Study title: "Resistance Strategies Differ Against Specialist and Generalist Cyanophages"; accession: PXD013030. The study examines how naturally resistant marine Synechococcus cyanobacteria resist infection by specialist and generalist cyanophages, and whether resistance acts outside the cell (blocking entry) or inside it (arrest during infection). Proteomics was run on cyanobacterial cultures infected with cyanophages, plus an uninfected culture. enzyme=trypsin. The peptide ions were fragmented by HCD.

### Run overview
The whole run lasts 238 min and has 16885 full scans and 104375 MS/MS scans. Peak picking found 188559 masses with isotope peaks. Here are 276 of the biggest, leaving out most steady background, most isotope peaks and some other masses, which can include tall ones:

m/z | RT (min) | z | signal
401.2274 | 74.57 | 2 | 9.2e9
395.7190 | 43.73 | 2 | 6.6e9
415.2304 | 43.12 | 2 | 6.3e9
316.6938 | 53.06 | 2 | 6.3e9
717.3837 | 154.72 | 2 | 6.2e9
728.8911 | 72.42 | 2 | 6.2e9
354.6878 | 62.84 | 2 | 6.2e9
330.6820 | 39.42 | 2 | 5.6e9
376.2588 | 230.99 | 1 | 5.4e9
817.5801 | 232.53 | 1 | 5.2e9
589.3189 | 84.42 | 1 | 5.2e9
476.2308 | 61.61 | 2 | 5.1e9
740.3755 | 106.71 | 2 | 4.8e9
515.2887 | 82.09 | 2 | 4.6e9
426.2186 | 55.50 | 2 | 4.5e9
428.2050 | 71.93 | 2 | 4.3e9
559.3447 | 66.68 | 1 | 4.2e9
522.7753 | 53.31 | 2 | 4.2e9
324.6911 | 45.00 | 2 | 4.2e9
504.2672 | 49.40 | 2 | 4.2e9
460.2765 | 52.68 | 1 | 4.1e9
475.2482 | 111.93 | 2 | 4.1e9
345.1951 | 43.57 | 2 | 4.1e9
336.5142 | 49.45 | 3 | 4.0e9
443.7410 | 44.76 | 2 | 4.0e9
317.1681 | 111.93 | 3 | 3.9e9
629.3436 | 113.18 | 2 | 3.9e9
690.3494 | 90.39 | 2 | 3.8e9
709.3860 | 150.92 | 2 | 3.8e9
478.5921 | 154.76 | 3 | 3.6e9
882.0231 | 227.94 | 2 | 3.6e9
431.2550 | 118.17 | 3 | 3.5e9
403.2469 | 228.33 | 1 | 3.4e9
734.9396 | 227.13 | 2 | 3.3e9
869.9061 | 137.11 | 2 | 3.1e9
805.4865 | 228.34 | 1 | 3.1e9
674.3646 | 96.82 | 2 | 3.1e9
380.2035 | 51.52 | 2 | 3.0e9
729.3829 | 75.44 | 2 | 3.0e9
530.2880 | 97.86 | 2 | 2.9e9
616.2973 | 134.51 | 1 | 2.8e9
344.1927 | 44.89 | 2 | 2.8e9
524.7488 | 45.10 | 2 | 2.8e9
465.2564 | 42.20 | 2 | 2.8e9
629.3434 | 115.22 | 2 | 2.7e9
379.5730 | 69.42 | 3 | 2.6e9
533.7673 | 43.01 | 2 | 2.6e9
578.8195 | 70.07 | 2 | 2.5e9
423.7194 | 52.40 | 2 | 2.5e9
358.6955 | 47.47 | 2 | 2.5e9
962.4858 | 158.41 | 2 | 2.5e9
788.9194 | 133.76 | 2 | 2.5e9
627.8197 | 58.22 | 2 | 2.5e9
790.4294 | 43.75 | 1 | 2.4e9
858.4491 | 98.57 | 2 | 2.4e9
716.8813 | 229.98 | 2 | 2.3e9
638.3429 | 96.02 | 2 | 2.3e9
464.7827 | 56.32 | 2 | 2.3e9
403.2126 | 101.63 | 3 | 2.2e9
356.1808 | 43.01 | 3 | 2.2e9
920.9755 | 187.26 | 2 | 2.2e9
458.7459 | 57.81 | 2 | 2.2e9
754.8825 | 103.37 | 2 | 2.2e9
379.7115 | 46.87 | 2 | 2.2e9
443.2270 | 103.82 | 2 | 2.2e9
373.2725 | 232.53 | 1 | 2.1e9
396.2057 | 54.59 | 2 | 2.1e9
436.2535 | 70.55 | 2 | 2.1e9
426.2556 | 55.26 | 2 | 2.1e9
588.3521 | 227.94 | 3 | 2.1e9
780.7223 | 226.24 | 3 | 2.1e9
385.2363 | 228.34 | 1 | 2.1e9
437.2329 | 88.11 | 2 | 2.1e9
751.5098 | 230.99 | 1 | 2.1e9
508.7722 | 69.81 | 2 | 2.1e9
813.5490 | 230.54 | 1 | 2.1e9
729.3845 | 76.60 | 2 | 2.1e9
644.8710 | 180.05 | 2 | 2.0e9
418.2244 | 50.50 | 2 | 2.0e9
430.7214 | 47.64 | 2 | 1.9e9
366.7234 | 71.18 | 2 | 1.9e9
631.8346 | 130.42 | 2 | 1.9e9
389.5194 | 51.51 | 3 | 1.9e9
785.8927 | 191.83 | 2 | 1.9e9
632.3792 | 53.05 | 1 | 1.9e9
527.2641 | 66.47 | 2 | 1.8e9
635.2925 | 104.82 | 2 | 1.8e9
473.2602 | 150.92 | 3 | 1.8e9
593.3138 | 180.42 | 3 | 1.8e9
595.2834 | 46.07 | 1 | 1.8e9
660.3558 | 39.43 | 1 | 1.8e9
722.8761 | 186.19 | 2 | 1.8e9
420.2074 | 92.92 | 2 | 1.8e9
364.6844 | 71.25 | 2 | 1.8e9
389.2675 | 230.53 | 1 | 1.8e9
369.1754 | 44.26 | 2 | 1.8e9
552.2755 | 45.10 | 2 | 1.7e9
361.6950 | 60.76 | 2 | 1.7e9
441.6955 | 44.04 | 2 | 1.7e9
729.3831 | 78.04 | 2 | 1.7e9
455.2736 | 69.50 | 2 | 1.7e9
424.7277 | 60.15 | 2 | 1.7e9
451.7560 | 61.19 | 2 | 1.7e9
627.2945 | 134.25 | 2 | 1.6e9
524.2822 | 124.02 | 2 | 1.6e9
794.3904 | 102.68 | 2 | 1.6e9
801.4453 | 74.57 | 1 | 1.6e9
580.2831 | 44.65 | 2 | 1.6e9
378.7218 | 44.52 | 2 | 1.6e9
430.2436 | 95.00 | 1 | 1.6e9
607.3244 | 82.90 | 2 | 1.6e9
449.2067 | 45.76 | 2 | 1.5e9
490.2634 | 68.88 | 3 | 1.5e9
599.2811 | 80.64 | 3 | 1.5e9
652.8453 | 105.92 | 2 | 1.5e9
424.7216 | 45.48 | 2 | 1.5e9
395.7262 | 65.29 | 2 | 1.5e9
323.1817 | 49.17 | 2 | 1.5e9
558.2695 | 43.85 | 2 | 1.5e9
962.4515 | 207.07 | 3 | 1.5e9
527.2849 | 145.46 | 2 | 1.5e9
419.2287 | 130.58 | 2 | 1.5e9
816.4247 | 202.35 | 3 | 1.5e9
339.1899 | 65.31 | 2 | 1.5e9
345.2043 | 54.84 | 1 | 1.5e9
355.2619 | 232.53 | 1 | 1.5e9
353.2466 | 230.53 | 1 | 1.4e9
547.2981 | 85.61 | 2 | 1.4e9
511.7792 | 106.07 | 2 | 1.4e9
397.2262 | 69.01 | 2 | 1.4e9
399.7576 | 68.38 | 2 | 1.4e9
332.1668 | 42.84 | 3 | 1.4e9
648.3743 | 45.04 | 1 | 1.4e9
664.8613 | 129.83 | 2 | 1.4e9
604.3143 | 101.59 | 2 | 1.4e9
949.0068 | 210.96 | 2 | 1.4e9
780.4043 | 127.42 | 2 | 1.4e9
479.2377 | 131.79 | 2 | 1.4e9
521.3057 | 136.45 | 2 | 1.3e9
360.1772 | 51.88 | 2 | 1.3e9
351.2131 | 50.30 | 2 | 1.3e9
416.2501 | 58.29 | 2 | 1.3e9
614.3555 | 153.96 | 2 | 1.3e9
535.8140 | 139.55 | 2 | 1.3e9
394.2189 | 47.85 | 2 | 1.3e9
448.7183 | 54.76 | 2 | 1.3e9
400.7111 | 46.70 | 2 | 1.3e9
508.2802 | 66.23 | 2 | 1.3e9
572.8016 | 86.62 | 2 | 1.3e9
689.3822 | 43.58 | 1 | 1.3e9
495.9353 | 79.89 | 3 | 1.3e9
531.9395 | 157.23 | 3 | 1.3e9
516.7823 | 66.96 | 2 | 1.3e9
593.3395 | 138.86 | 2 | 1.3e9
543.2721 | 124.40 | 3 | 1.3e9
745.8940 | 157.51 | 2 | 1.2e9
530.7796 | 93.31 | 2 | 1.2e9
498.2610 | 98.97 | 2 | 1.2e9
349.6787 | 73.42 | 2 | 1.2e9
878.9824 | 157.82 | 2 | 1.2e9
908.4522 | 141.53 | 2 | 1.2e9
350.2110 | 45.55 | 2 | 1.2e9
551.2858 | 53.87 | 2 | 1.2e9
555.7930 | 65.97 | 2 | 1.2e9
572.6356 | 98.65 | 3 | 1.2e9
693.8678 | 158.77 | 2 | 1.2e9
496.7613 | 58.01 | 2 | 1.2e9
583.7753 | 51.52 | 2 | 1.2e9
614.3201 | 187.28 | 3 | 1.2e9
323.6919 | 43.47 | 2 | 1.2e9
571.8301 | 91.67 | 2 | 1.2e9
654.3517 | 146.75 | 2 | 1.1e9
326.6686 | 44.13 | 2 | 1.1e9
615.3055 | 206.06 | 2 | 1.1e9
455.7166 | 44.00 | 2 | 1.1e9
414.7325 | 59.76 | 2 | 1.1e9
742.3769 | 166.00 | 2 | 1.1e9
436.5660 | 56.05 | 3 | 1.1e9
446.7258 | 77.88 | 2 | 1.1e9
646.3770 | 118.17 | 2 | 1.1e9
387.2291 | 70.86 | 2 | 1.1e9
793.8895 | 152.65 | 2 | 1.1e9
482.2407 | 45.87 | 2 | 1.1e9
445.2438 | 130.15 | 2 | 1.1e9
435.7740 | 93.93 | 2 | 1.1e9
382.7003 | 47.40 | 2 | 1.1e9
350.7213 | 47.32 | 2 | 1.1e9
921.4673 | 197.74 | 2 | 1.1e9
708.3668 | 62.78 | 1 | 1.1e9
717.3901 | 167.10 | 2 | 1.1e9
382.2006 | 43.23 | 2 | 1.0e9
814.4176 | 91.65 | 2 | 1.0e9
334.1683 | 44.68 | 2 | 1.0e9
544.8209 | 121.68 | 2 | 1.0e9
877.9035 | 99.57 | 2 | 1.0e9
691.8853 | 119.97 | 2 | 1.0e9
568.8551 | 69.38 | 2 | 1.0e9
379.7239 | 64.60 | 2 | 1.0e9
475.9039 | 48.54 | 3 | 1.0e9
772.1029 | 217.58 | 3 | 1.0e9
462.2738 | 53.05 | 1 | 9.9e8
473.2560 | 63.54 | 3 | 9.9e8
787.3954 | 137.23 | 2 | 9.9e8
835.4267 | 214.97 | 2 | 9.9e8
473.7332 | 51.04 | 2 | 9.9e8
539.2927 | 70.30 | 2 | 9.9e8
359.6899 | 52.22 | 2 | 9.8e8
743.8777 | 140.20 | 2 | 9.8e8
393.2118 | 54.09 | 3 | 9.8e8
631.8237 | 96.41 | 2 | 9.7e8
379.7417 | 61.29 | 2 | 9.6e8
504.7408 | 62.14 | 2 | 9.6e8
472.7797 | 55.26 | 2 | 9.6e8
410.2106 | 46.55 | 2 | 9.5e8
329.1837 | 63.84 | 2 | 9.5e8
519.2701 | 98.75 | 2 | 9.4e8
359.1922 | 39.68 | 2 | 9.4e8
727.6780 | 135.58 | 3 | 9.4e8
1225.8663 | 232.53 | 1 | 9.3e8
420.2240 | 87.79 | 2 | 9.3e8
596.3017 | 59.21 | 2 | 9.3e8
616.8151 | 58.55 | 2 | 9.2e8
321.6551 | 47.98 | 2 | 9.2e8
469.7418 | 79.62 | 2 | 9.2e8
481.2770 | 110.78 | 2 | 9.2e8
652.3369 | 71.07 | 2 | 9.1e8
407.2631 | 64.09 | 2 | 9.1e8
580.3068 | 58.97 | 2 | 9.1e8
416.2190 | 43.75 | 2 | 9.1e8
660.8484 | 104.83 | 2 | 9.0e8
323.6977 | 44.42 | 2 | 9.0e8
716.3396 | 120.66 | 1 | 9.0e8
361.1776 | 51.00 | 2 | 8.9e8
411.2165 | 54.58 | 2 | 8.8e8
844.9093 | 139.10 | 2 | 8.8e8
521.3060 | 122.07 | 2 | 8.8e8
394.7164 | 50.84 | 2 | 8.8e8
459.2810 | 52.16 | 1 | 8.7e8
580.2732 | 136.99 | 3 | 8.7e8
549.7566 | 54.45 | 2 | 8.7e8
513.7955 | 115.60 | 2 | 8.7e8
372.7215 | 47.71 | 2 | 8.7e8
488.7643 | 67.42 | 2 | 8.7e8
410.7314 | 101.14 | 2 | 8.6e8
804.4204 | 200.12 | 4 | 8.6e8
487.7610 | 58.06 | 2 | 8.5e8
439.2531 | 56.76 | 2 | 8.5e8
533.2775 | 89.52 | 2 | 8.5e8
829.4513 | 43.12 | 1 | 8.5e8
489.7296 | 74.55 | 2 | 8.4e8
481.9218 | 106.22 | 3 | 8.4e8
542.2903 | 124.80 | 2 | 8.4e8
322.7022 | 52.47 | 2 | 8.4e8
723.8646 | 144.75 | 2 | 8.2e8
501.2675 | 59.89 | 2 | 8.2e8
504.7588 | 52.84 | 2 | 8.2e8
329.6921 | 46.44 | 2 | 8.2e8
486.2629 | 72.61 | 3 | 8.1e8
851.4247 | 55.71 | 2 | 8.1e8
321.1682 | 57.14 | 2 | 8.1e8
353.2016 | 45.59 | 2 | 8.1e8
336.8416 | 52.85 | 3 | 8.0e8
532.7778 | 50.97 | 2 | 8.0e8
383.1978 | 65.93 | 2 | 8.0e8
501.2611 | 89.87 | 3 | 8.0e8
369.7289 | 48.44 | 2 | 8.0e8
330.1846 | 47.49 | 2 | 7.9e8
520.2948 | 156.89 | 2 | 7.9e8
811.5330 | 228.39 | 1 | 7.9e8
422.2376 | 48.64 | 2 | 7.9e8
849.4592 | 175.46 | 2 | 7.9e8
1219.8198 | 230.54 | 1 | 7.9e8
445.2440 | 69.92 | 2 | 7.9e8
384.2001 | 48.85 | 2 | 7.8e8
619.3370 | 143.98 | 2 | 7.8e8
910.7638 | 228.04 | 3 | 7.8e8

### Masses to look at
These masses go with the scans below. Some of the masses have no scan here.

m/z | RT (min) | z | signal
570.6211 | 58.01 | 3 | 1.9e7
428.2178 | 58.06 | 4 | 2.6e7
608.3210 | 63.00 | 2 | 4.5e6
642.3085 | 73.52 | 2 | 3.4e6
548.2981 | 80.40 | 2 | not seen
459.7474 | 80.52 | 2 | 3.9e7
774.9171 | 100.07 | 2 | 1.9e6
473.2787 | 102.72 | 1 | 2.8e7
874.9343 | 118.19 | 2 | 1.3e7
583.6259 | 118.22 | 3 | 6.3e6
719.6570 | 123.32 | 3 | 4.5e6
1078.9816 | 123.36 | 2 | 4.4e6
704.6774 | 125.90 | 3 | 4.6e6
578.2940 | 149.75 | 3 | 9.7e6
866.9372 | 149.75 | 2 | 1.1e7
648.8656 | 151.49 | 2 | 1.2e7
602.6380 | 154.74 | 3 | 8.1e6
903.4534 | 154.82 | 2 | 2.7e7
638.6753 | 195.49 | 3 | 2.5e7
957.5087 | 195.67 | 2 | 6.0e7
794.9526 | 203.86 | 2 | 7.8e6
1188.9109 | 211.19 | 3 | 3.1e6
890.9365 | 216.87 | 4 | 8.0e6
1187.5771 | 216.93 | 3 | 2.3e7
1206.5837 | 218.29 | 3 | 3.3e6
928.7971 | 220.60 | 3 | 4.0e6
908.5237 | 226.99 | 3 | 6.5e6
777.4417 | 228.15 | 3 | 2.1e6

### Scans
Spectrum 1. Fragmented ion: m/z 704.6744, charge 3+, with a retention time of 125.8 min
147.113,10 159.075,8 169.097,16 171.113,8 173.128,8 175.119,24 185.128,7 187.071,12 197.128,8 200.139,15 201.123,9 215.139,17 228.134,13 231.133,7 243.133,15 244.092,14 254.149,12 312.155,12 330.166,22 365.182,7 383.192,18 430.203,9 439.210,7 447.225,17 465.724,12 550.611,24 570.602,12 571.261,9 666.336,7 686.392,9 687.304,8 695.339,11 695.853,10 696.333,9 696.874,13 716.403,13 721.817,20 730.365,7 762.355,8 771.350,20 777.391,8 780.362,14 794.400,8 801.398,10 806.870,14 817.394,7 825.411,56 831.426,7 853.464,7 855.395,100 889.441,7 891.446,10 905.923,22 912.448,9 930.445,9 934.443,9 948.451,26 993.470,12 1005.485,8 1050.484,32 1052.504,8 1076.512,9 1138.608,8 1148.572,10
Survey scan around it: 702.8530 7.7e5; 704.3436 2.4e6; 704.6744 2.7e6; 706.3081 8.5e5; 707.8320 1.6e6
Top candidate: LESMPC(cam)GGGSPLAHGLTQAAR picked at isotope +2
Reliability: 90%
Runners-up: none in contention
Fragment ions:
  175.12 y1+
  215.14 a2+
  243.13 b2+
  312.16 b3-H2O+
  330.17 b3+
  696.87 y15++
  716.40 y7+
  825.41 y17++
  853.46 y8+
  934.44 y19++

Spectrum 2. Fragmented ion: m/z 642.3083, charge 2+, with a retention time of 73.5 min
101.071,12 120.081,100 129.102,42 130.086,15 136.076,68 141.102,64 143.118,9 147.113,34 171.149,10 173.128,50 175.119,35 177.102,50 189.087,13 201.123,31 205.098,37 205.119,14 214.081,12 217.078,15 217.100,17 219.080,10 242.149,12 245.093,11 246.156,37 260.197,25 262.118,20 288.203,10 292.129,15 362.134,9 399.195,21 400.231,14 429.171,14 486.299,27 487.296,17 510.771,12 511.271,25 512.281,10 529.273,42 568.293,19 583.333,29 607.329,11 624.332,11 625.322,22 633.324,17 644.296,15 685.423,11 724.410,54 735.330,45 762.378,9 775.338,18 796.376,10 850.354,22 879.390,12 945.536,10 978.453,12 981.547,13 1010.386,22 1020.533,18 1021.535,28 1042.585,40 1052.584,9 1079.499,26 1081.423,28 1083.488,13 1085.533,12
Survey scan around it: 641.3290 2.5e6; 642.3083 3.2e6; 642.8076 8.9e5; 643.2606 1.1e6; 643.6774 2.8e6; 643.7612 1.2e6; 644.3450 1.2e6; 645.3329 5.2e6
Top candidate: unidentified

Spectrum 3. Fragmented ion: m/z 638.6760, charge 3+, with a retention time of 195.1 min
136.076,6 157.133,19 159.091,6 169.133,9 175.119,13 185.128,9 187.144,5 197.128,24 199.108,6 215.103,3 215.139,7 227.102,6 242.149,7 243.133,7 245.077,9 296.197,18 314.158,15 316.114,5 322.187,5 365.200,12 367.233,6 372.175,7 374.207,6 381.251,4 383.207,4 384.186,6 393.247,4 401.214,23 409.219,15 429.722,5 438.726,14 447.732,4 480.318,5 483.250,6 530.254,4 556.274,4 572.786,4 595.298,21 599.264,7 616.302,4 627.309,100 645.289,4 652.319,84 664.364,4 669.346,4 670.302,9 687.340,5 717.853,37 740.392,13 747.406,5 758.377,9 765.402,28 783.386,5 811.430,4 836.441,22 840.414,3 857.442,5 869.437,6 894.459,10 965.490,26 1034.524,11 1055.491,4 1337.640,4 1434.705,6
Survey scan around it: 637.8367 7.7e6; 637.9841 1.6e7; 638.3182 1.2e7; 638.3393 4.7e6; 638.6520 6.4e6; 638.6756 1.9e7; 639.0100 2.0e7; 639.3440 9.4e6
Top candidate: AIPVVPPSSTEALGWSFR
Reliability: 99%
Runners-up: none in contention
Fragment ions:
  157.13 a2+
  159.09 immonium W
  169.13 int PV-CO
  175.12 y1+
  185.13 b2+
  197.13 int PV
  242.15 int ALG
  296.20 int PVV
  322.19 y2+
  381.25 b4+
  383.21 y6++
  393.25 int PVVP
  409.22 y3+
  480.32 b5+
  483.25 y8++
  595.30 y4+
  599.26 int PPSSTE
  652.32 y5+
  717.85 y13++
  758.38 y14-H2O++
  765.40 y6+
  836.44 y7+
  965.49 y8+
  1337.64 y12+
  1434.71 y13+

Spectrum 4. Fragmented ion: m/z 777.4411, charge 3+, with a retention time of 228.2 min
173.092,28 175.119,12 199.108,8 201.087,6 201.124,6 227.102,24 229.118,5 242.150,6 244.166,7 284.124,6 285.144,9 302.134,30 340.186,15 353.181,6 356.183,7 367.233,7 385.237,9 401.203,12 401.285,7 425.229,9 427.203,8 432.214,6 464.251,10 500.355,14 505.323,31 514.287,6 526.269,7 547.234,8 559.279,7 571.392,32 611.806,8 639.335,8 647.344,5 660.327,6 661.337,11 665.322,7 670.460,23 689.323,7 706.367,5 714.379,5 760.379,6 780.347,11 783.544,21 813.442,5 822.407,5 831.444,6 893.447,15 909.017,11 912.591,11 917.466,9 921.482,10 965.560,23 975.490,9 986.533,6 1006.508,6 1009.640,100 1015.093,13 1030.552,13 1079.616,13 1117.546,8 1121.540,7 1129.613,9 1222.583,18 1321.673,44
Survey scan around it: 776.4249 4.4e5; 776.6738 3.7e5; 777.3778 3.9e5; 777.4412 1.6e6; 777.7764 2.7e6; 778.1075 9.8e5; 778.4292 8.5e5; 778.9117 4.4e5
Top candidate: TAEVLEQLSHNVPELVAVLLR
Reliability: 99%
Runners-up: none in contention
Fragment ions:
  173.09 b2+
  175.12 y1+
  199.11 int PE-CO
  201.09 int AE
  201.12 int LS
  227.10 int PE
  229.12 int EV
  242.15 int QL
  284.12 b3-H2O+
  302.13 b3+
  340.19 int PEL
  401.20 b4+
  401.29 y3+
  500.36 y4+
  505.32 y9++
  514.29 b5+
  571.39 y5+
  611.81 b11++
  661.34 b12++
  670.46 y6+
  783.54 y7+
  909.02 y16++
  912.59 y8+
  965.56 y17++
  1009.64 y9+
  1015.09 y18++
  1079.62 y19++
  1321.67 b12+

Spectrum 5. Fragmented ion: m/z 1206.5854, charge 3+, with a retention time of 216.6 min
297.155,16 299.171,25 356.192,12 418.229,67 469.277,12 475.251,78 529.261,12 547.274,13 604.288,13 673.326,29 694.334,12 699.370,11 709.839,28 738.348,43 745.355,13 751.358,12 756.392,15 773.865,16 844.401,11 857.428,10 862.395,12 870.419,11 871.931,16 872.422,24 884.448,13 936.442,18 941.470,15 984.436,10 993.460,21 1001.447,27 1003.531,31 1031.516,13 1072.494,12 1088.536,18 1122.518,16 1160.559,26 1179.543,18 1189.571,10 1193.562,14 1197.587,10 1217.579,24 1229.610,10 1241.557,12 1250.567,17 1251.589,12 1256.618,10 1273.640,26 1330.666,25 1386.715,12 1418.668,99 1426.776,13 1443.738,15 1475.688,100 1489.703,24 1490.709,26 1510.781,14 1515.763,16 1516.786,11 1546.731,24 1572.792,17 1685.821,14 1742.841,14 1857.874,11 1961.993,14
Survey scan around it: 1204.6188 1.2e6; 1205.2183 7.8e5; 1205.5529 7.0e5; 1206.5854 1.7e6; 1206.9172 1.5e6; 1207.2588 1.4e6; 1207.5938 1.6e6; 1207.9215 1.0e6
Top candidate: (cam)-IGQITADGQFEILESTDGPVAPQAWNQFEPSSK
Reliability: 40%
Runners-up: IGQITADGQFEILE(cam)STDGPVAPQAWNQFEPSSK 25%
Too few site-determining ions to place the modification firmly.
Fragment ions (best match):
  297.16 int APQ
  299.17 int GQI
  356.19 b3+
  418.23 y4+
  469.28 b4+
  529.26 y5-H2O+
  547.27 y5+
  694.33 y6+
  709.84 y12++
  745.36 y13++
  756.39 b7+
  871.93 y16++
  936.44 y8+
  941.47 b9+
  1088.54 b10+
  1122.52 y9+
  1193.56 y10+
  1217.58 b11+
  1256.62 y23-H2O++
  1330.67 b12+
  1418.67 y12+
  1443.74 b13+
  1489.70 y13+
  1490.71 y13+ isotope
  1572.79 b14+
  1685.82 y15+
  1742.84 y16+
  1857.87 y17+

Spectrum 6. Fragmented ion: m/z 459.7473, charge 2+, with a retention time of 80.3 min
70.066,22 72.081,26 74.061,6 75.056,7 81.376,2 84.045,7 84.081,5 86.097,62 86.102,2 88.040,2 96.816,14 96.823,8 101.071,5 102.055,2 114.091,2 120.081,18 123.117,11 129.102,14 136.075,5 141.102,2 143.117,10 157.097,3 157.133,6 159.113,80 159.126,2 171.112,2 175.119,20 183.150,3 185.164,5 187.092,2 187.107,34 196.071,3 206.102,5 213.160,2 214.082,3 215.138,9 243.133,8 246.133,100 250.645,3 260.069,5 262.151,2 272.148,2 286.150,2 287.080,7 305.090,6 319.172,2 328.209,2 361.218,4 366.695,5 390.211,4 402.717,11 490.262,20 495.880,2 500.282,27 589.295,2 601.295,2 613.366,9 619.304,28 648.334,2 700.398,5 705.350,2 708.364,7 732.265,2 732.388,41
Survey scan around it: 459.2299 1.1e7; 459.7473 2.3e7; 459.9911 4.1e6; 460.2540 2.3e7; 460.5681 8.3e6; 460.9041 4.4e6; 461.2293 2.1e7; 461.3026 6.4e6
Top candidate: SVLEEVSR
Reliability: 99%
Runners-up: none in contention
Fragment ions:
  72.08 immonium V
  84.05 immonium E-H2O
  86.10 immonium L/I
  102.06 immonium E
  159.11 a2+
  175.12 y1+
  185.16 int VL-CO
  187.11 b2+
  213.16 int VL
  215.14 int LE-CO
  243.13 int LE
  262.15 y2+
  361.22 y3+
  366.70 y6++
  490.26 y4+
  601.30 y5-H2O+
  619.30 y5+
  732.39 y6+

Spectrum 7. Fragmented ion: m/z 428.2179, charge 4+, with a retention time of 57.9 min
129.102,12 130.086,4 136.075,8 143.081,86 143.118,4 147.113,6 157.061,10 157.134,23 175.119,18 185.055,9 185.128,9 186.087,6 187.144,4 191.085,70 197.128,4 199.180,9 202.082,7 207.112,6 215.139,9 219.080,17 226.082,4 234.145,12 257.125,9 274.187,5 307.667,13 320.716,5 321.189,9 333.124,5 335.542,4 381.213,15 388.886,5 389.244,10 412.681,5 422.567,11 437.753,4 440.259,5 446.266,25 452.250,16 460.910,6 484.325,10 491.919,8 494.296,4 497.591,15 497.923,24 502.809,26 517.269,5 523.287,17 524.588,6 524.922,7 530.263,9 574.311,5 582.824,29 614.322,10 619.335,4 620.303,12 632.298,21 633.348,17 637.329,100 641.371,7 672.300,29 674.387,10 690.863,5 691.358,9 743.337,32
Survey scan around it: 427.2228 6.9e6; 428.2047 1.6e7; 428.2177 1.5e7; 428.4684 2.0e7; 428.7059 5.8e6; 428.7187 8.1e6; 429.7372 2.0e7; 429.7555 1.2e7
Top candidate: SNQDTC(cam)LNHRPIVR
Reliability: 99%
Runners-up: none in contention
Fragment ions:
  175.12 y1+
  185.06 b2-NH3+
  202.08 b2+
  274.19 y2+
  320.72 y5++
  335.54 y8+++
  388.89 y9+++
  389.24 y6++
  422.57 y10+++
  437.75 y7-NH3++
  446.27 y7++
  460.91 y11+++
  484.33 y4+
  494.30 y8-NH3++
  502.81 y8++
  574.31 y9-NH3++
  582.82 y9++
  633.35 y10++
  690.86 y11++

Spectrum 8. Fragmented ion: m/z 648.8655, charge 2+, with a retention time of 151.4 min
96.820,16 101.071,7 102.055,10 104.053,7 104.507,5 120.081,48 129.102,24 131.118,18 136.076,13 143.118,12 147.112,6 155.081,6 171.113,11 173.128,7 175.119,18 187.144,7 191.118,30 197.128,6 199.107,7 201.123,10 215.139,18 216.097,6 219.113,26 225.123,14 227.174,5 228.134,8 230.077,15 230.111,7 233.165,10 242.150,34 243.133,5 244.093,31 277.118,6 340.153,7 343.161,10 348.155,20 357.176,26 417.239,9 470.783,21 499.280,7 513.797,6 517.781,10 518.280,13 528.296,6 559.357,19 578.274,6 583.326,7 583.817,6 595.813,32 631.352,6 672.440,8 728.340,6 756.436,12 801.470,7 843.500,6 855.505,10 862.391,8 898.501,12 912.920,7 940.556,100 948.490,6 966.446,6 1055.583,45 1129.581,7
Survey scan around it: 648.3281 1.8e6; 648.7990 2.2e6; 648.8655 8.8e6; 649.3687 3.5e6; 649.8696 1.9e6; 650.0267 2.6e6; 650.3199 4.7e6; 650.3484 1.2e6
Top candidate: IQDPGNLGTLLR
Reliability: 99%
Runners-up: none in contention
Fragment ions:
  101.07 immonium Q
  175.12 y1+
  225.12 b2-NH3+
  242.15 b2+
  340.15 b3-NH3+
  357.18 b3+
  470.78 y9++
  528.30 y10++
  559.36 y5+
  583.82 y11-NH3++
  672.44 y6+
  843.50 y8+
  940.56 y9+
  1055.58 y10+

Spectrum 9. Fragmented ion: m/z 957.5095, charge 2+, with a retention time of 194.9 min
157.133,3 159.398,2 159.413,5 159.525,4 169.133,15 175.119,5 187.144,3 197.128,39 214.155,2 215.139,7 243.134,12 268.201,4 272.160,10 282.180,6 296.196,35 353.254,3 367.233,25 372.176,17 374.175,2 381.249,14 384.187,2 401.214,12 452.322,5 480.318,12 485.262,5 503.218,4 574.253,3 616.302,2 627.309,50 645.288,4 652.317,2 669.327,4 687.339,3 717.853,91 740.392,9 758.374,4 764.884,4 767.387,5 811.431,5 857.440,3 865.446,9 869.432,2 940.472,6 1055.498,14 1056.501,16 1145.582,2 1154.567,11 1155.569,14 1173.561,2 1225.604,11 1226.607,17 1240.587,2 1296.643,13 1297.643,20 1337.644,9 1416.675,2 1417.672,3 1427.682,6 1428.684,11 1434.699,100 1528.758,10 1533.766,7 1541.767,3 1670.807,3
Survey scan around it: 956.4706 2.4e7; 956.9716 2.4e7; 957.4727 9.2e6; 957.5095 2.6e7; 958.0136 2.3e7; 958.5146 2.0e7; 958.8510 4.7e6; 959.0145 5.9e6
The same neutral mass as scan 3, in a different charge state and at about the same time. Shared peaks include scan 3's b4+, b5+, y1+, y5+, y12+, y13+ and y13++.
Top candidate: AIPVVPPSSTEALGWSFR
Reliability: 90%
Runners-up: none in contention
Fragment ions:
  157.13 a2+
  175.12 y1+
  282.18 b3+
  296.20 int PVV
  353.25 a4+
  381.25 b4+
  452.32 a5+
  480.32 b5+
  652.32 y5+
  669.33 y12++
  717.85 y13++
  758.37 y14-H2O++
  767.39 y14++
  865.45 y16++
  1240.59 y11+
  1337.64 y12+
  1416.68 y13-H2O+
  1417.67 y13-NH3+
  1434.70 y13+
  1533.77 y14+

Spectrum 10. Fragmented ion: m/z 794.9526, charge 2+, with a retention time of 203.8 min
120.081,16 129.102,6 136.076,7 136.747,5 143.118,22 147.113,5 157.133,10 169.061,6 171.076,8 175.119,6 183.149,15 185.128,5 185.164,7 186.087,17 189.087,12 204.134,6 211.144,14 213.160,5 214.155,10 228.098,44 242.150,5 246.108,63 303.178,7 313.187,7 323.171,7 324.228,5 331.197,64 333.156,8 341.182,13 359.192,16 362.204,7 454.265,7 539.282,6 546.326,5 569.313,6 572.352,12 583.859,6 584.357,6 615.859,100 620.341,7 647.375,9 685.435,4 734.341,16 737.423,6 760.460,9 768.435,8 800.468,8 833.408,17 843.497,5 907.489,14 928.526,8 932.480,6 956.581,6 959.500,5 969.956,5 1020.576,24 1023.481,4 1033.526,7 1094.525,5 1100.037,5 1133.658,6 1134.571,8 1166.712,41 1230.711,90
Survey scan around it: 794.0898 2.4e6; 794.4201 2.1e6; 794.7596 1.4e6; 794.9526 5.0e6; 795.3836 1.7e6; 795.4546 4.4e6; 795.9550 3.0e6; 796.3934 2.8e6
Top candidate: TSGIPILM(ox)LTALGGTK
Reliability: 99%
Runners-up: none in contention
Fragment ions:
  129.10 y1-H2O+
  147.11 y1+
  157.13 int AL-CO
  171.08 b2-H2O+
  183.15 int IP-CO
  185.13 int AL
  189.09 b2+
  211.14 int IP
  228.10 b3-H2O+
  242.15 int ALG
  246.11 b3+
  324.23 int IPI
  331.20 a4+
  341.18 b4-H2O+
  359.19 b4+
  362.20 y4+
  546.33 y6+
  583.86 y12-CH4SO++
  584.36 y12-CH4SO++ isotope
  615.86 y12++
  647.38 y7+
  760.46 y8+
  843.50 y9-CH4SO+
  907.49 y9+
  956.58 y10-CH4SO+
  1020.58 y10+
  1133.66 y11+
  1166.71 y12-CH4SO+
  1230.71 y12+

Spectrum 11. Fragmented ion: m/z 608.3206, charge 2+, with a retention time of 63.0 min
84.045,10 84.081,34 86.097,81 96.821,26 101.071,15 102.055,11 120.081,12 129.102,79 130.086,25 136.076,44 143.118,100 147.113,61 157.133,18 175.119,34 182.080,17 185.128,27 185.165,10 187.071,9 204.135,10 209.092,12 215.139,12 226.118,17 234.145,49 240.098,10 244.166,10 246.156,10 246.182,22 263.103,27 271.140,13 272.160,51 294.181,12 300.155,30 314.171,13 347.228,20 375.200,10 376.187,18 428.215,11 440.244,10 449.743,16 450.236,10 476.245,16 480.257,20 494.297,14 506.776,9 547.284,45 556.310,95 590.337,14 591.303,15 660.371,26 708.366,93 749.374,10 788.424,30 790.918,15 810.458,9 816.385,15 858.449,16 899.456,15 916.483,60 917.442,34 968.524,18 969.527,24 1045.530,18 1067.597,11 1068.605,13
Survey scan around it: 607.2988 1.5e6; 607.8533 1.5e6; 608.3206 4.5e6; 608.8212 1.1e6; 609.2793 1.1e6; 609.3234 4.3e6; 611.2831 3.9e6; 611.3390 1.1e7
Top candidate: (cam)-LEQQIATAER
Reliability: 80%
Runners-up: none in contention
Fragment ions:
  84.05 immonium E-H2O
  86.10 immonium L/I
  101.07 immonium Q
  102.06 immonium E
  143.12 a1+
  175.12 y1+
  272.16 a2+
  300.16 b2+
  375.20 y3+
  428.22 b3+
  449.74 y8-H2O++
  450.24 y8-NH3++
  476.25 y4+
  547.28 y5+
  660.37 y6+
  788.42 y7+
  899.46 y8-NH3+
  916.48 y8+
  1045.53 y9+

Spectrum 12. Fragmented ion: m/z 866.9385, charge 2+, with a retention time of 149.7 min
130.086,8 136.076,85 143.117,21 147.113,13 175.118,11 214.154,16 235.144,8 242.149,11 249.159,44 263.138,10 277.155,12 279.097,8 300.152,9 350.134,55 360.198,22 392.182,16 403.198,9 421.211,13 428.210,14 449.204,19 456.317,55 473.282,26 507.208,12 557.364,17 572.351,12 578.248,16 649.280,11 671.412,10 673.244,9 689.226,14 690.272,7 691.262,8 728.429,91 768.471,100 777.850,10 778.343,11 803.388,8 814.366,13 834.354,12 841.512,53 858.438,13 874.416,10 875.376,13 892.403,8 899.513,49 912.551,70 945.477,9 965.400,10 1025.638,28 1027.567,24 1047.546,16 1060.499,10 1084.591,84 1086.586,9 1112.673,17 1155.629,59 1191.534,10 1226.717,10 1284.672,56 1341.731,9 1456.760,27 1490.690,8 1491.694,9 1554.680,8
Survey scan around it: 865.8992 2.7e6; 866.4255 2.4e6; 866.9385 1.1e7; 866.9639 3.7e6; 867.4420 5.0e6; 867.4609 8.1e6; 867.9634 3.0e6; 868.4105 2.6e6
Top candidate: ADYVEAGQMPVVLANR
Reliability: 99%
Runners-up: none in contention
Fragment ions:
  136.08 immonium Y
  175.12 y1+
  235.14 int YV-CO
  263.14 int YV
  279.10 int DY
  300.15 int VEA
  350.13 b3+
  360.20 y3+
  449.20 b4+
  473.28 y4+
  572.35 y5+
  578.25 b5+
  649.28 b6+
  671.41 y6+
  768.47 y7+
  834.35 b8+
  899.51 y8+
  965.40 b9+
  1027.57 y9+
  1084.59 y10+
  1155.63 y11+
  1284.67 y12+
Probable co-eluting peptide: IYDDNSLAIGNTPLVK, charge 2, m/z 866.96; its peaks: y1+ 147.11, b2+ 277.16, b3+ 392.18, y4+ 456.32, b4+ 507.21, y5+ 557.36, y7+ 728.43, y8+ 841.51, b8+ 892.40, y9+ 912.55, y10+ 1025.64, y13+ 1341.73, y14+ 1456.76

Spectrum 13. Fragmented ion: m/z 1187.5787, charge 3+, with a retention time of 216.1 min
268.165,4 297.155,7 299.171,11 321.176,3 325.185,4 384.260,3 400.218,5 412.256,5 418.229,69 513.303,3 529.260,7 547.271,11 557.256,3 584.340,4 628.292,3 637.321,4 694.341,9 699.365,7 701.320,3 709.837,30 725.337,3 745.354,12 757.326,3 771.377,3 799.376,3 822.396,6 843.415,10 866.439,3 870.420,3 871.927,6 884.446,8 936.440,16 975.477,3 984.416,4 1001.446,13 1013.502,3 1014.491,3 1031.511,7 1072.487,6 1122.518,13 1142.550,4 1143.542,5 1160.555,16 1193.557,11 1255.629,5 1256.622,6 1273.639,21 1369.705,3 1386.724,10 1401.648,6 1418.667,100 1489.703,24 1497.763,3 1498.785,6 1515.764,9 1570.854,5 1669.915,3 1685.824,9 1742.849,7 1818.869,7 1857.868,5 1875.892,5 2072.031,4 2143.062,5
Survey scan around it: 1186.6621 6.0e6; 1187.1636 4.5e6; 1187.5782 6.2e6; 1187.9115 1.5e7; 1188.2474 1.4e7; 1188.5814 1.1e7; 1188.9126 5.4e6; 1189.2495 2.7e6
Top candidate: IGQITADGQFEILESTDGPVAPQAWNQFEPSSK
Reliability: 99%
Runners-up: none in contention
Fragment ions:
  268.17 int PVA
  297.16 int APQ
  299.17 b3+
  321.18 y3+
  325.19 int GPVA
  384.26 a4+
  400.22 y4-H2O+
  412.26 b4+
  418.23 y4+
  513.30 b5+
  529.26 y5-H2O+
  547.27 y5+
  584.34 b6+
  694.34 y6+
  699.37 b7+
  701.32 y12-NH3++
  709.84 y12++
  725.34 int PQAWNQ
  745.35 y13++
  822.40 y7+
  843.42 y15++
  866.44 b9-H2O+
  871.93 y16++
  884.45 b9+
  936.44 y8+
  1013.50 b10-H2O+
  1014.49 b10-NH3+
  1031.51 b10+
  1122.52 y9+
  1142.55 b11-H2O+
  1160.56 b11+
  1193.56 y10+
  1255.63 b12-H2O+
  1256.62 b12-NH3+
  1273.64 b12+
  1369.71 b13-NH3+
  1386.72 b13+
  1401.65 y12-NH3+
  1418.67 y12+
  1489.70 y13+
  1497.76 b14-H2O+
  1515.76 b14+
  1685.82 y15+
  1742.85 y16+
  1818.87 b17+
  1857.87 y17+
  1875.89 b18+
  2072.03 b20+
  2143.06 b21+

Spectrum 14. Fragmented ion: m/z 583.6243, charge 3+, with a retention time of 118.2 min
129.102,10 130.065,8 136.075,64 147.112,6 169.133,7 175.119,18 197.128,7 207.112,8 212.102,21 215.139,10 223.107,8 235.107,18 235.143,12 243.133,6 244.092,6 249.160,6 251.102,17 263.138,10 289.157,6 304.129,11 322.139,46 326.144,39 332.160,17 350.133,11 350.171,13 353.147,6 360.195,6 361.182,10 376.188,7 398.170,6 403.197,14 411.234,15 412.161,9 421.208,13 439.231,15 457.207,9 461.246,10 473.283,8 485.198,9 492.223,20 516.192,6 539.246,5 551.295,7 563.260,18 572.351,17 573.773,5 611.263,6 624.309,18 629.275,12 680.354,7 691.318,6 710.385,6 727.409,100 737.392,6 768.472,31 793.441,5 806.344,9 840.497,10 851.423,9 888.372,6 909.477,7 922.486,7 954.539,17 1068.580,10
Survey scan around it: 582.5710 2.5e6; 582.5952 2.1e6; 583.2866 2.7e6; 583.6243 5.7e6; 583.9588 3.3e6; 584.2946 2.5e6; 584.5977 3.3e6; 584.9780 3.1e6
Relative to scan 12, this peptide measures about 15.99 Da heavier. Shared peaks include scan 12's b3+, y1+, y3+, y4+, y5+ and y7+.
Top candidate: ADYVEAGQM(ox)PVVLANR
Reliability: 90%
Runners-up: none in contention
Fragment ions:
  136.08 immonium Y
  175.12 y1+
  322.14 a3+
  350.13 b3+
  360.20 y3+
  473.28 y4+
  572.35 y5+
  768.47 y7+

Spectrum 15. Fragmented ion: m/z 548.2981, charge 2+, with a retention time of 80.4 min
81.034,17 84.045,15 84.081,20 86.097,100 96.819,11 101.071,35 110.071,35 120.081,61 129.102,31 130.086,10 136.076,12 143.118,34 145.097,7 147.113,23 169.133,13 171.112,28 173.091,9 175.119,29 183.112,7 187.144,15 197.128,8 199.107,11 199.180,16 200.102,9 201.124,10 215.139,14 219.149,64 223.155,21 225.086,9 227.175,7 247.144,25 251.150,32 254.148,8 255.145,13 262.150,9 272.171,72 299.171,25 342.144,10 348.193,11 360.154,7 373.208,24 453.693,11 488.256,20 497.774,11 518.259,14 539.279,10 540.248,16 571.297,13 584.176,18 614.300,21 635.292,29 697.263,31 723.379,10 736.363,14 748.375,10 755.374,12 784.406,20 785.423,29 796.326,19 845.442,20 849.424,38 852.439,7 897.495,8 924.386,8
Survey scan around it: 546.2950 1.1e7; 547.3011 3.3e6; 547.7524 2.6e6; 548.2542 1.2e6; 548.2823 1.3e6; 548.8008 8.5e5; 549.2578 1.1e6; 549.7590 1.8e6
Top candidate: unidentified

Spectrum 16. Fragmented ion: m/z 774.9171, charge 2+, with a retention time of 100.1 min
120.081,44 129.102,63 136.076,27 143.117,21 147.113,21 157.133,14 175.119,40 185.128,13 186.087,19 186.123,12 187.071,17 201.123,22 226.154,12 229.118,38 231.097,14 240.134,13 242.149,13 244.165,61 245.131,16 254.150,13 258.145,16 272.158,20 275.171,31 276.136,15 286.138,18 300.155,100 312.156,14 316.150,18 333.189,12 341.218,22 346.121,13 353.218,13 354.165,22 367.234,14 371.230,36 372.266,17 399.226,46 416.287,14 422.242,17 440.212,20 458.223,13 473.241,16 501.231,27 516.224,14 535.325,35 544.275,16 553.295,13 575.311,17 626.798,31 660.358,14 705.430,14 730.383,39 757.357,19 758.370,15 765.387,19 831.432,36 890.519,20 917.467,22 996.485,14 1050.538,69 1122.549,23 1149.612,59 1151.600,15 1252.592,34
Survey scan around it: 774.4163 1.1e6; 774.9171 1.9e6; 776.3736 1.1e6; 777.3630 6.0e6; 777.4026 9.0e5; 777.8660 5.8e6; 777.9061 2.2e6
Top candidate: LDAVVC(cam)NAAVYKPK picked at isotope +1
Reliability: 99%
Runners-up: none in contention
Fragment ions:
  129.10 y1-H2O+
  136.08 immonium Y
  147.11 y1+
  201.12 a2+
  226.15 y2-H2O+
  229.12 b2+
  242.15 int AAV
  244.17 y2+
  272.16 a3+
  286.14 int DAV
  300.16 b3+
  371.23 a4+
  372.27 y3+
  399.23 b4+
  535.33 y4+
  575.31 y10++
  660.36 y12++
  705.43 y6+
  890.52 y8+
  996.49 b10-NH3+
  1050.54 y9+
  1149.61 y10+

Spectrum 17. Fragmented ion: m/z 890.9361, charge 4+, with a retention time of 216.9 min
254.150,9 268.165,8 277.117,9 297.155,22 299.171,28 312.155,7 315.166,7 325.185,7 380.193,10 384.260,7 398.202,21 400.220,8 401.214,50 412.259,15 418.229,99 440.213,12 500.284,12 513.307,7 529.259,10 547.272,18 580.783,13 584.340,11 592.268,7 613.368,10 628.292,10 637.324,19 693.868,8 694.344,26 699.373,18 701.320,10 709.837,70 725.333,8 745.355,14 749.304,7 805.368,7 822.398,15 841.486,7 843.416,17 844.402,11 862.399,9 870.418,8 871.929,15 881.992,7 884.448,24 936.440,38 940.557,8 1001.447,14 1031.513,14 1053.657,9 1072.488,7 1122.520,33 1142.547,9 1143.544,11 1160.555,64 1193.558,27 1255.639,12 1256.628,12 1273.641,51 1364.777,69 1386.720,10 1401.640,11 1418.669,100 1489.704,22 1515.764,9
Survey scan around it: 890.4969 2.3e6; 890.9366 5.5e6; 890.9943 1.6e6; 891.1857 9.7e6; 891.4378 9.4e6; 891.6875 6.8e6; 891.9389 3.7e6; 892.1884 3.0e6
Same neutral mass as scan 13, in a different charge state. Shared peaks include scan 13's y9+, y10+, y12+, y12++, y13+, y13++, y15++ and y16++.
Top candidate: IGQITADGQFEILESTDGPVAPQAWNQFEPSSK
Reliability: 99%
Runners-up: none in contention
Fragment ions:
  254.15 int GPV
  268.17 int PVA
  277.12 int FE
  297.16 int APQ
  299.17 b3+
  325.19 int GPVA
  384.26 a4+
  400.22 y4-H2O+
  412.26 b4+
  418.23 y4+
  513.31 b5+
  529.26 y5-H2O+
  547.27 y5+
  584.34 b6+
  694.34 y6+
  699.37 b7+
  701.32 y12-NH3++
  709.84 y12++
  725.33 int PQAWNQ
  745.36 y13++
  805.37 y7-NH3+
  822.40 y7+
  843.42 y15++
  871.93 y16++
  884.45 b9+
  936.44 y8+
  1031.51 b10+
  1122.52 y9+
  1142.55 b11-H2O+
  1143.54 b11-H2O+ isotope
  1160.56 b11+
  1193.56 y10+
  1255.64 b12-H2O+
  1273.64 b12+
  1386.72 b13+
  1401.64 y12-NH3+
  1418.67 y12+
  1489.70 y13+
  1515.76 b14+

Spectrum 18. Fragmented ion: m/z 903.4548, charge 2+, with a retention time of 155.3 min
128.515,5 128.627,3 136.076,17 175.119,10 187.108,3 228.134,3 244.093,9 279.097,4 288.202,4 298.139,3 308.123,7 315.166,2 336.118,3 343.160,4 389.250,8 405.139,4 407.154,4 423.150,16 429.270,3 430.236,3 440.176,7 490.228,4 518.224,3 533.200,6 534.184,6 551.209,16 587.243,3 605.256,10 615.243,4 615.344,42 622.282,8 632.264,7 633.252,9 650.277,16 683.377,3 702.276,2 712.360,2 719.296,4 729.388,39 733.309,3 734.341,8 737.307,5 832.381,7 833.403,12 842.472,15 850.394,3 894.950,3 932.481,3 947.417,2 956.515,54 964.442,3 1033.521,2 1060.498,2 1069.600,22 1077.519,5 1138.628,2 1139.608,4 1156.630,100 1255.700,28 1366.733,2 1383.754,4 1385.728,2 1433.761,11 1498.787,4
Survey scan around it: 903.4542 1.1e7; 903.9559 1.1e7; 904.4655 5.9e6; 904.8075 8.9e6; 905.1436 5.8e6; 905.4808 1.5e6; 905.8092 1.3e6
Top candidate: SGYDQVSININPETIR
Reliability: 99%
Runners-up: none in contention
Fragment ions:
  136.08 immonium Y
  175.12 y1+
  187.11 int VS
  228.13 int QV
  244.09 int DQ
  279.10 int YD
  288.20 y2+
  308.12 b3+
  315.17 int QVS
  336.12 int GYD
  343.16 int DQV
  389.25 y3+
  405.14 b4-H2O+
  407.15 int YDQ
  423.15 b4+
  533.20 b5-H2O+
  534.18 b5-NH3+
  551.21 b5+
  615.34 y5+
  622.28 a6+
  632.26 b6-H2O+
  633.25 b6-NH3+
  650.28 b6+
  683.38 y12-H2O++
  712.36 y6-NH3+
  719.30 b7-H2O+
  729.39 y6+
  737.31 b7+
  832.38 b8-H2O+
  842.47 y7+
  850.39 b8+
  947.42 b9-NH3+
  956.52 y8+
  964.44 b9+
  1060.50 b10-NH3+
  1069.60 y9+
  1077.52 b10+
  1138.63 y10-H2O+
  1139.61 y10-NH3+
  1156.63 y10+
  1255.70 y11+
  1366.73 y12-NH3+
  1383.75 y12+
  1498.79 y13+

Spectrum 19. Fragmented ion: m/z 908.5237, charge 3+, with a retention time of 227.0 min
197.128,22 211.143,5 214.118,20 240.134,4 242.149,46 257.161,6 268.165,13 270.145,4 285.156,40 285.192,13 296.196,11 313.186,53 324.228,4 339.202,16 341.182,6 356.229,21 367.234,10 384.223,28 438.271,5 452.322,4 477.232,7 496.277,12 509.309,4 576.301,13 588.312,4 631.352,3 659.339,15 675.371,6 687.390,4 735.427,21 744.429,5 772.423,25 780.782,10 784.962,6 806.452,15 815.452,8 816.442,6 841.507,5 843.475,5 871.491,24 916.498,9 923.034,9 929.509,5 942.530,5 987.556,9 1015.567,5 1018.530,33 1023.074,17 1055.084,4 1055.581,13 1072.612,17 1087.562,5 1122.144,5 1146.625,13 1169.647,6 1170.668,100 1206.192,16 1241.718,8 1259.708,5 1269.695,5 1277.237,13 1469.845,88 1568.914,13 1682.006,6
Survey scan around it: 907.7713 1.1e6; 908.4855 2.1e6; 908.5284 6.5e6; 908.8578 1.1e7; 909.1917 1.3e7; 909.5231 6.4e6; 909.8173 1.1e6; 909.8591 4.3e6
Top candidate: AVAAAPVVAEYLVPLLKPDGNALLYR
Reliability: 99%
Runners-up: none in contention
Fragment ions:
  197.13 int PV
  211.14 int PL
  214.12 int AAA
  240.13 int AAP
  242.15 b3+
  268.17 int APV
  285.19 a4+
  296.20 int PVV
  313.19 b4+
  324.23 int PLL
  339.20 int AAPV
  341.18 int KPD
  356.23 a5+
  367.23 int APVV
  384.22 b5+
  452.32 int PLLK
  477.23 int AEYL
  496.28 int PVVAE
  659.34 int PVVAEY
  735.43 y13++
  784.96 y14++
  806.45 y7+
  841.51 y15++
  923.03 y16++
  987.56 y17++
  1018.53 y9+
  1023.07 y18++
  1072.61 y19++
  1122.14 y20++
  1146.63 y10+
  1170.67 y21++
  1206.19 y22++
  1259.71 y11+
  1469.85 y13+
  1568.91 y14+
  1682.01 y15+

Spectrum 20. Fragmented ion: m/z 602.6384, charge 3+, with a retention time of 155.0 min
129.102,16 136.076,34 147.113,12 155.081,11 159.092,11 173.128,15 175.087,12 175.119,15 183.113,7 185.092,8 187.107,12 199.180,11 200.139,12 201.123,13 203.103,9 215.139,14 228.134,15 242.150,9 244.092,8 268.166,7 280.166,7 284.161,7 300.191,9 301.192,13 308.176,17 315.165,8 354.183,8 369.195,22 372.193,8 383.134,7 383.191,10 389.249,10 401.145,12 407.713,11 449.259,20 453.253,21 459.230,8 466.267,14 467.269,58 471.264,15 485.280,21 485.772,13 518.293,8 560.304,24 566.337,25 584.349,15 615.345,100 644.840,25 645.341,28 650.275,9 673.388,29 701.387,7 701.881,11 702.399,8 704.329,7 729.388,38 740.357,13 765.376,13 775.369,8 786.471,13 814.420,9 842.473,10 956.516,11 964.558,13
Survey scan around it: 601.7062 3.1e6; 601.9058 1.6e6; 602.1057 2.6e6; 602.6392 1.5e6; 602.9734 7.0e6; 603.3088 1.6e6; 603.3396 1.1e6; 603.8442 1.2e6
Same neutral mass as scan 18, in a different charge state and at about the same time. Recurring here: that scan's b6+, y1+, y3+, y5+, y6+, y7+ and y8+.
Top candidate: SGYDQVSININPETIR
Reliability: 99%
Runners-up: none in contention
Fragment ions:
  136.08 immonium Y
  175.12 y1+
  300.19 int VSI
  308.18 y5++
  315.17 int QVS
  389.25 y3+
  518.29 y4+
  615.35 y5+
  650.28 b6+
  729.39 y6+
  842.47 y7+
  956.52 y8+

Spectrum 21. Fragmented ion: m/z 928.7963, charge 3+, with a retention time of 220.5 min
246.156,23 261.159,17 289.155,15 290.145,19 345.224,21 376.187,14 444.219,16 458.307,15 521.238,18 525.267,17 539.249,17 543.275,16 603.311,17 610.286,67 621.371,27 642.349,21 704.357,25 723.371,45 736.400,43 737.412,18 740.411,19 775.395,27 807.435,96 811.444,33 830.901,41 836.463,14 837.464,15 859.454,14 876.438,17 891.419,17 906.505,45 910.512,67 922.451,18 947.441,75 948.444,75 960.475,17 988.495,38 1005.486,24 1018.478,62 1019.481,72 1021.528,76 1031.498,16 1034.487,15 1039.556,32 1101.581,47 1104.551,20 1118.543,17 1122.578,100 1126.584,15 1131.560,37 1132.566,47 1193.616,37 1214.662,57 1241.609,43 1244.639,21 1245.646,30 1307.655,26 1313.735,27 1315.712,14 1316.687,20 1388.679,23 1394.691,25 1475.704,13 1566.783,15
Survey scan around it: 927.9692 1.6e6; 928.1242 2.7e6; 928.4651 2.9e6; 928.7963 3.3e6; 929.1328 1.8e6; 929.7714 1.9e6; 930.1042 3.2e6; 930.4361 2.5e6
Top candidate: IDRLNQAVESDFSNATDVADYLVAR picked at isotope +2
Reliability: 99%
Runners-up: none in contention
Fragment ions:
  246.16 y2+
  345.22 y3+
  458.31 y4+
  621.37 y5+
  723.37 b6-NH3+
  736.40 y6+
  740.41 b6+
  807.44 y7+
  811.44 b7+
  830.90 b15++
  906.51 y8+
  910.51 b8+
  922.45 prec-NH3+++
  1021.53 y9+
  1039.56 b9+
  1122.58 y10+
  1126.58 b10+
  1193.62 y11+
  1241.61 b11+
  1307.66 y12+
  1388.68 b12+
  1394.69 y13+
  1475.70 b13+

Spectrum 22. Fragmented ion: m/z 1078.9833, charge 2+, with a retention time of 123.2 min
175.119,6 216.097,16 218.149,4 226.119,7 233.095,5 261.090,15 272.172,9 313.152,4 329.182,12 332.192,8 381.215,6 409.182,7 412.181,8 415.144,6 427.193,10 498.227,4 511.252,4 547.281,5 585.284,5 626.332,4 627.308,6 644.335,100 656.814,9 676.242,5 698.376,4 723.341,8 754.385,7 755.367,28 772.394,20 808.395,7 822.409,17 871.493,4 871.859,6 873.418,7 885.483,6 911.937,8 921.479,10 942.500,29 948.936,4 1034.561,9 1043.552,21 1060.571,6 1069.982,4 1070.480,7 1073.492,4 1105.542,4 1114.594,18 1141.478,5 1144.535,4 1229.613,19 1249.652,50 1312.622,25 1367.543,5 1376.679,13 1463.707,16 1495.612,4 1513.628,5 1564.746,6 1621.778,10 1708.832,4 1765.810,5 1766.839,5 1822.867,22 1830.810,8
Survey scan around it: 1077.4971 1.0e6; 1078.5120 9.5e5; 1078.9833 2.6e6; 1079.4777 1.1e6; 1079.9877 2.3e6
Top candidate: MEMGSGTSFDATGIQPSQNAK
Reliability: 99%
Runners-up: none in contention
Fragment ions:
  216.10 int SQ
  218.15 y2+
  226.12 int QP
  233.10 a2+
  261.09 b2+
  313.15 int QPS
  332.19 y3+
  427.19 int PSQN
  498.23 int PSQNA
  547.28 y5+
  626.33 y6-H2O+
  627.31 y6-NH3+
  644.34 y6+
  676.24 b7-H2O+
  754.39 y7-H2O+
  755.37 y7-NH3+
  772.39 y7+
  885.48 y8+
  942.50 y9+
  948.94 y19++
  1043.55 y10+
  1069.98 prec-H2O++
  1070.48 prec-NH3++
  1114.59 y11+
  1229.61 y12+
  1367.54 b14-H2O+
  1376.68 y13+
  1463.71 y14+
  1495.61 b15-H2O+
  1513.63 b15+
  1564.75 y15+
  1621.78 y16+
  1708.83 y17+
  1765.81 y18+

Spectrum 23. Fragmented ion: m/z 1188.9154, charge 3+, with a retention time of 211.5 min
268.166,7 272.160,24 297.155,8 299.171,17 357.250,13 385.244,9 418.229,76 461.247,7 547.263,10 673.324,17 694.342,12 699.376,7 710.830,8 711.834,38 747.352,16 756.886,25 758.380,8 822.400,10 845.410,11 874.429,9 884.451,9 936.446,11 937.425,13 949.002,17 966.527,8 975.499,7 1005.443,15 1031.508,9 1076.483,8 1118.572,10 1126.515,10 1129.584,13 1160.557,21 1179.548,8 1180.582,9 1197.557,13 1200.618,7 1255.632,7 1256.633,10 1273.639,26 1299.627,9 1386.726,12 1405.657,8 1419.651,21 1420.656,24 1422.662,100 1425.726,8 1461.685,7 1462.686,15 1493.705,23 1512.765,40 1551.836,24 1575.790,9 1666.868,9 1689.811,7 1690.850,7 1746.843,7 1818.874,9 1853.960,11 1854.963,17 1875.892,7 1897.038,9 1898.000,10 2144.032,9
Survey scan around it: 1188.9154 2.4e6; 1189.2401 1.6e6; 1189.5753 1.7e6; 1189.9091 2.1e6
Compared with scan 17, this peptide measures about 4.01 Da heavier. Shared peaks include that scan's b10+, b11+, b12+, b13+, y4+, y6+, y7+ and y8+. Shifted by that mass, divided by the ion's charge: that scan's y9+ to 1126.52, y10+ to 1197.56, y12+ to 1422.66, y12++ to 711.83, y13+ to 1493.71.
Top candidate: IGQITADGQFEILESTDGPVAPQAW(kyn)NQFEPSSK
Reliability: 90%
Runners-up: none in contention
Fragment ions:
  268.17 int PVA
  297.16 int APQ
  299.17 b3+
  418.23 y4+
  694.34 y6+
  711.83 y12++
  747.35 y13++
  822.40 y7+
  845.41 y15++
  884.45 b9+
  936.45 y8+
  1031.51 b10+
  1126.52 y9+
  1160.56 b11+
  1179.55 y10-H2O+
  1197.56 y10+
  1255.63 b12-H2O+
  1256.63 b12-H2O+ isotope
  1273.64 b12+
  1386.73 b13+
  1422.66 y12+
  1493.71 y13+
  1689.81 y15+
  1746.84 y16+
  1818.87 b17+
  1875.89 b18+

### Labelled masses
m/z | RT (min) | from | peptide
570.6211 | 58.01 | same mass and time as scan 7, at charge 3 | SNQDTC(cam)LNHRPIVR
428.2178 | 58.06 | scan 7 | SNQDTC(cam)LNHRPIVR
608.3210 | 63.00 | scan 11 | (cam)-LEQQIATAER (uncertain)
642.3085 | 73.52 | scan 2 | unknown
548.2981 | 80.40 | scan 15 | unknown
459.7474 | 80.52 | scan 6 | SVLEEVSR
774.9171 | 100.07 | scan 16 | LDAVVC(cam)NAAVYKPK picked at isotope +1
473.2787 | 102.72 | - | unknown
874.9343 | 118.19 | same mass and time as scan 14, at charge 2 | ADYVEAGQM(ox)PVVLANR
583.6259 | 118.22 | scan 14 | ADYVEAGQM(ox)PVVLANR
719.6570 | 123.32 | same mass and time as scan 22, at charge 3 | MEMGSGTSFDATGIQPSQNAK
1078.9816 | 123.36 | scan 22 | MEMGSGTSFDATGIQPSQNAK
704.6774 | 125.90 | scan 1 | LESMPC(cam)GGGSPLAHGLTQAAR picked at isotope +2
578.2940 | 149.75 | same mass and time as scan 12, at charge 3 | ADYVEAGQMPVVLANR
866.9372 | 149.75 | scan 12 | ADYVEAGQMPVVLANR
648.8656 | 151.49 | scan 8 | IQDPGNLGTLLR
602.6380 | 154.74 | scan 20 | SGYDQVSININPETIR
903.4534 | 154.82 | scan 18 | SGYDQVSININPETIR
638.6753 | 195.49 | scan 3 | AIPVVPPSSTEALGWSFR
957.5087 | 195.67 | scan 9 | AIPVVPPSSTEALGWSFR
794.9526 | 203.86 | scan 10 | TSGIPILM(ox)LTALGGTK
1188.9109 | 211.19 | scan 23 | IGQITADGQFEILESTDGPVAPQAW(kyn)NQFEPSSK
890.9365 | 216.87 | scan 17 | IGQITADGQFEILESTDGPVAPQAWNQFEPSSK
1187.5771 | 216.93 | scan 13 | IGQITADGQFEILESTDGPVAPQAWNQFEPSSK
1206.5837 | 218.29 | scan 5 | (cam)-IGQITADGQFEILESTDGPVAPQAWNQFEPSSK (only a guess)
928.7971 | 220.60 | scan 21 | IDRLNQAVESDFSNATDVADYLVAR picked at isotope +2
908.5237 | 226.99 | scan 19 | AVAAAPVVAEYLVPLLKPDGNALLYR
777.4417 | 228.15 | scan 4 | TAEVLEQLSHNVPELVAVLLR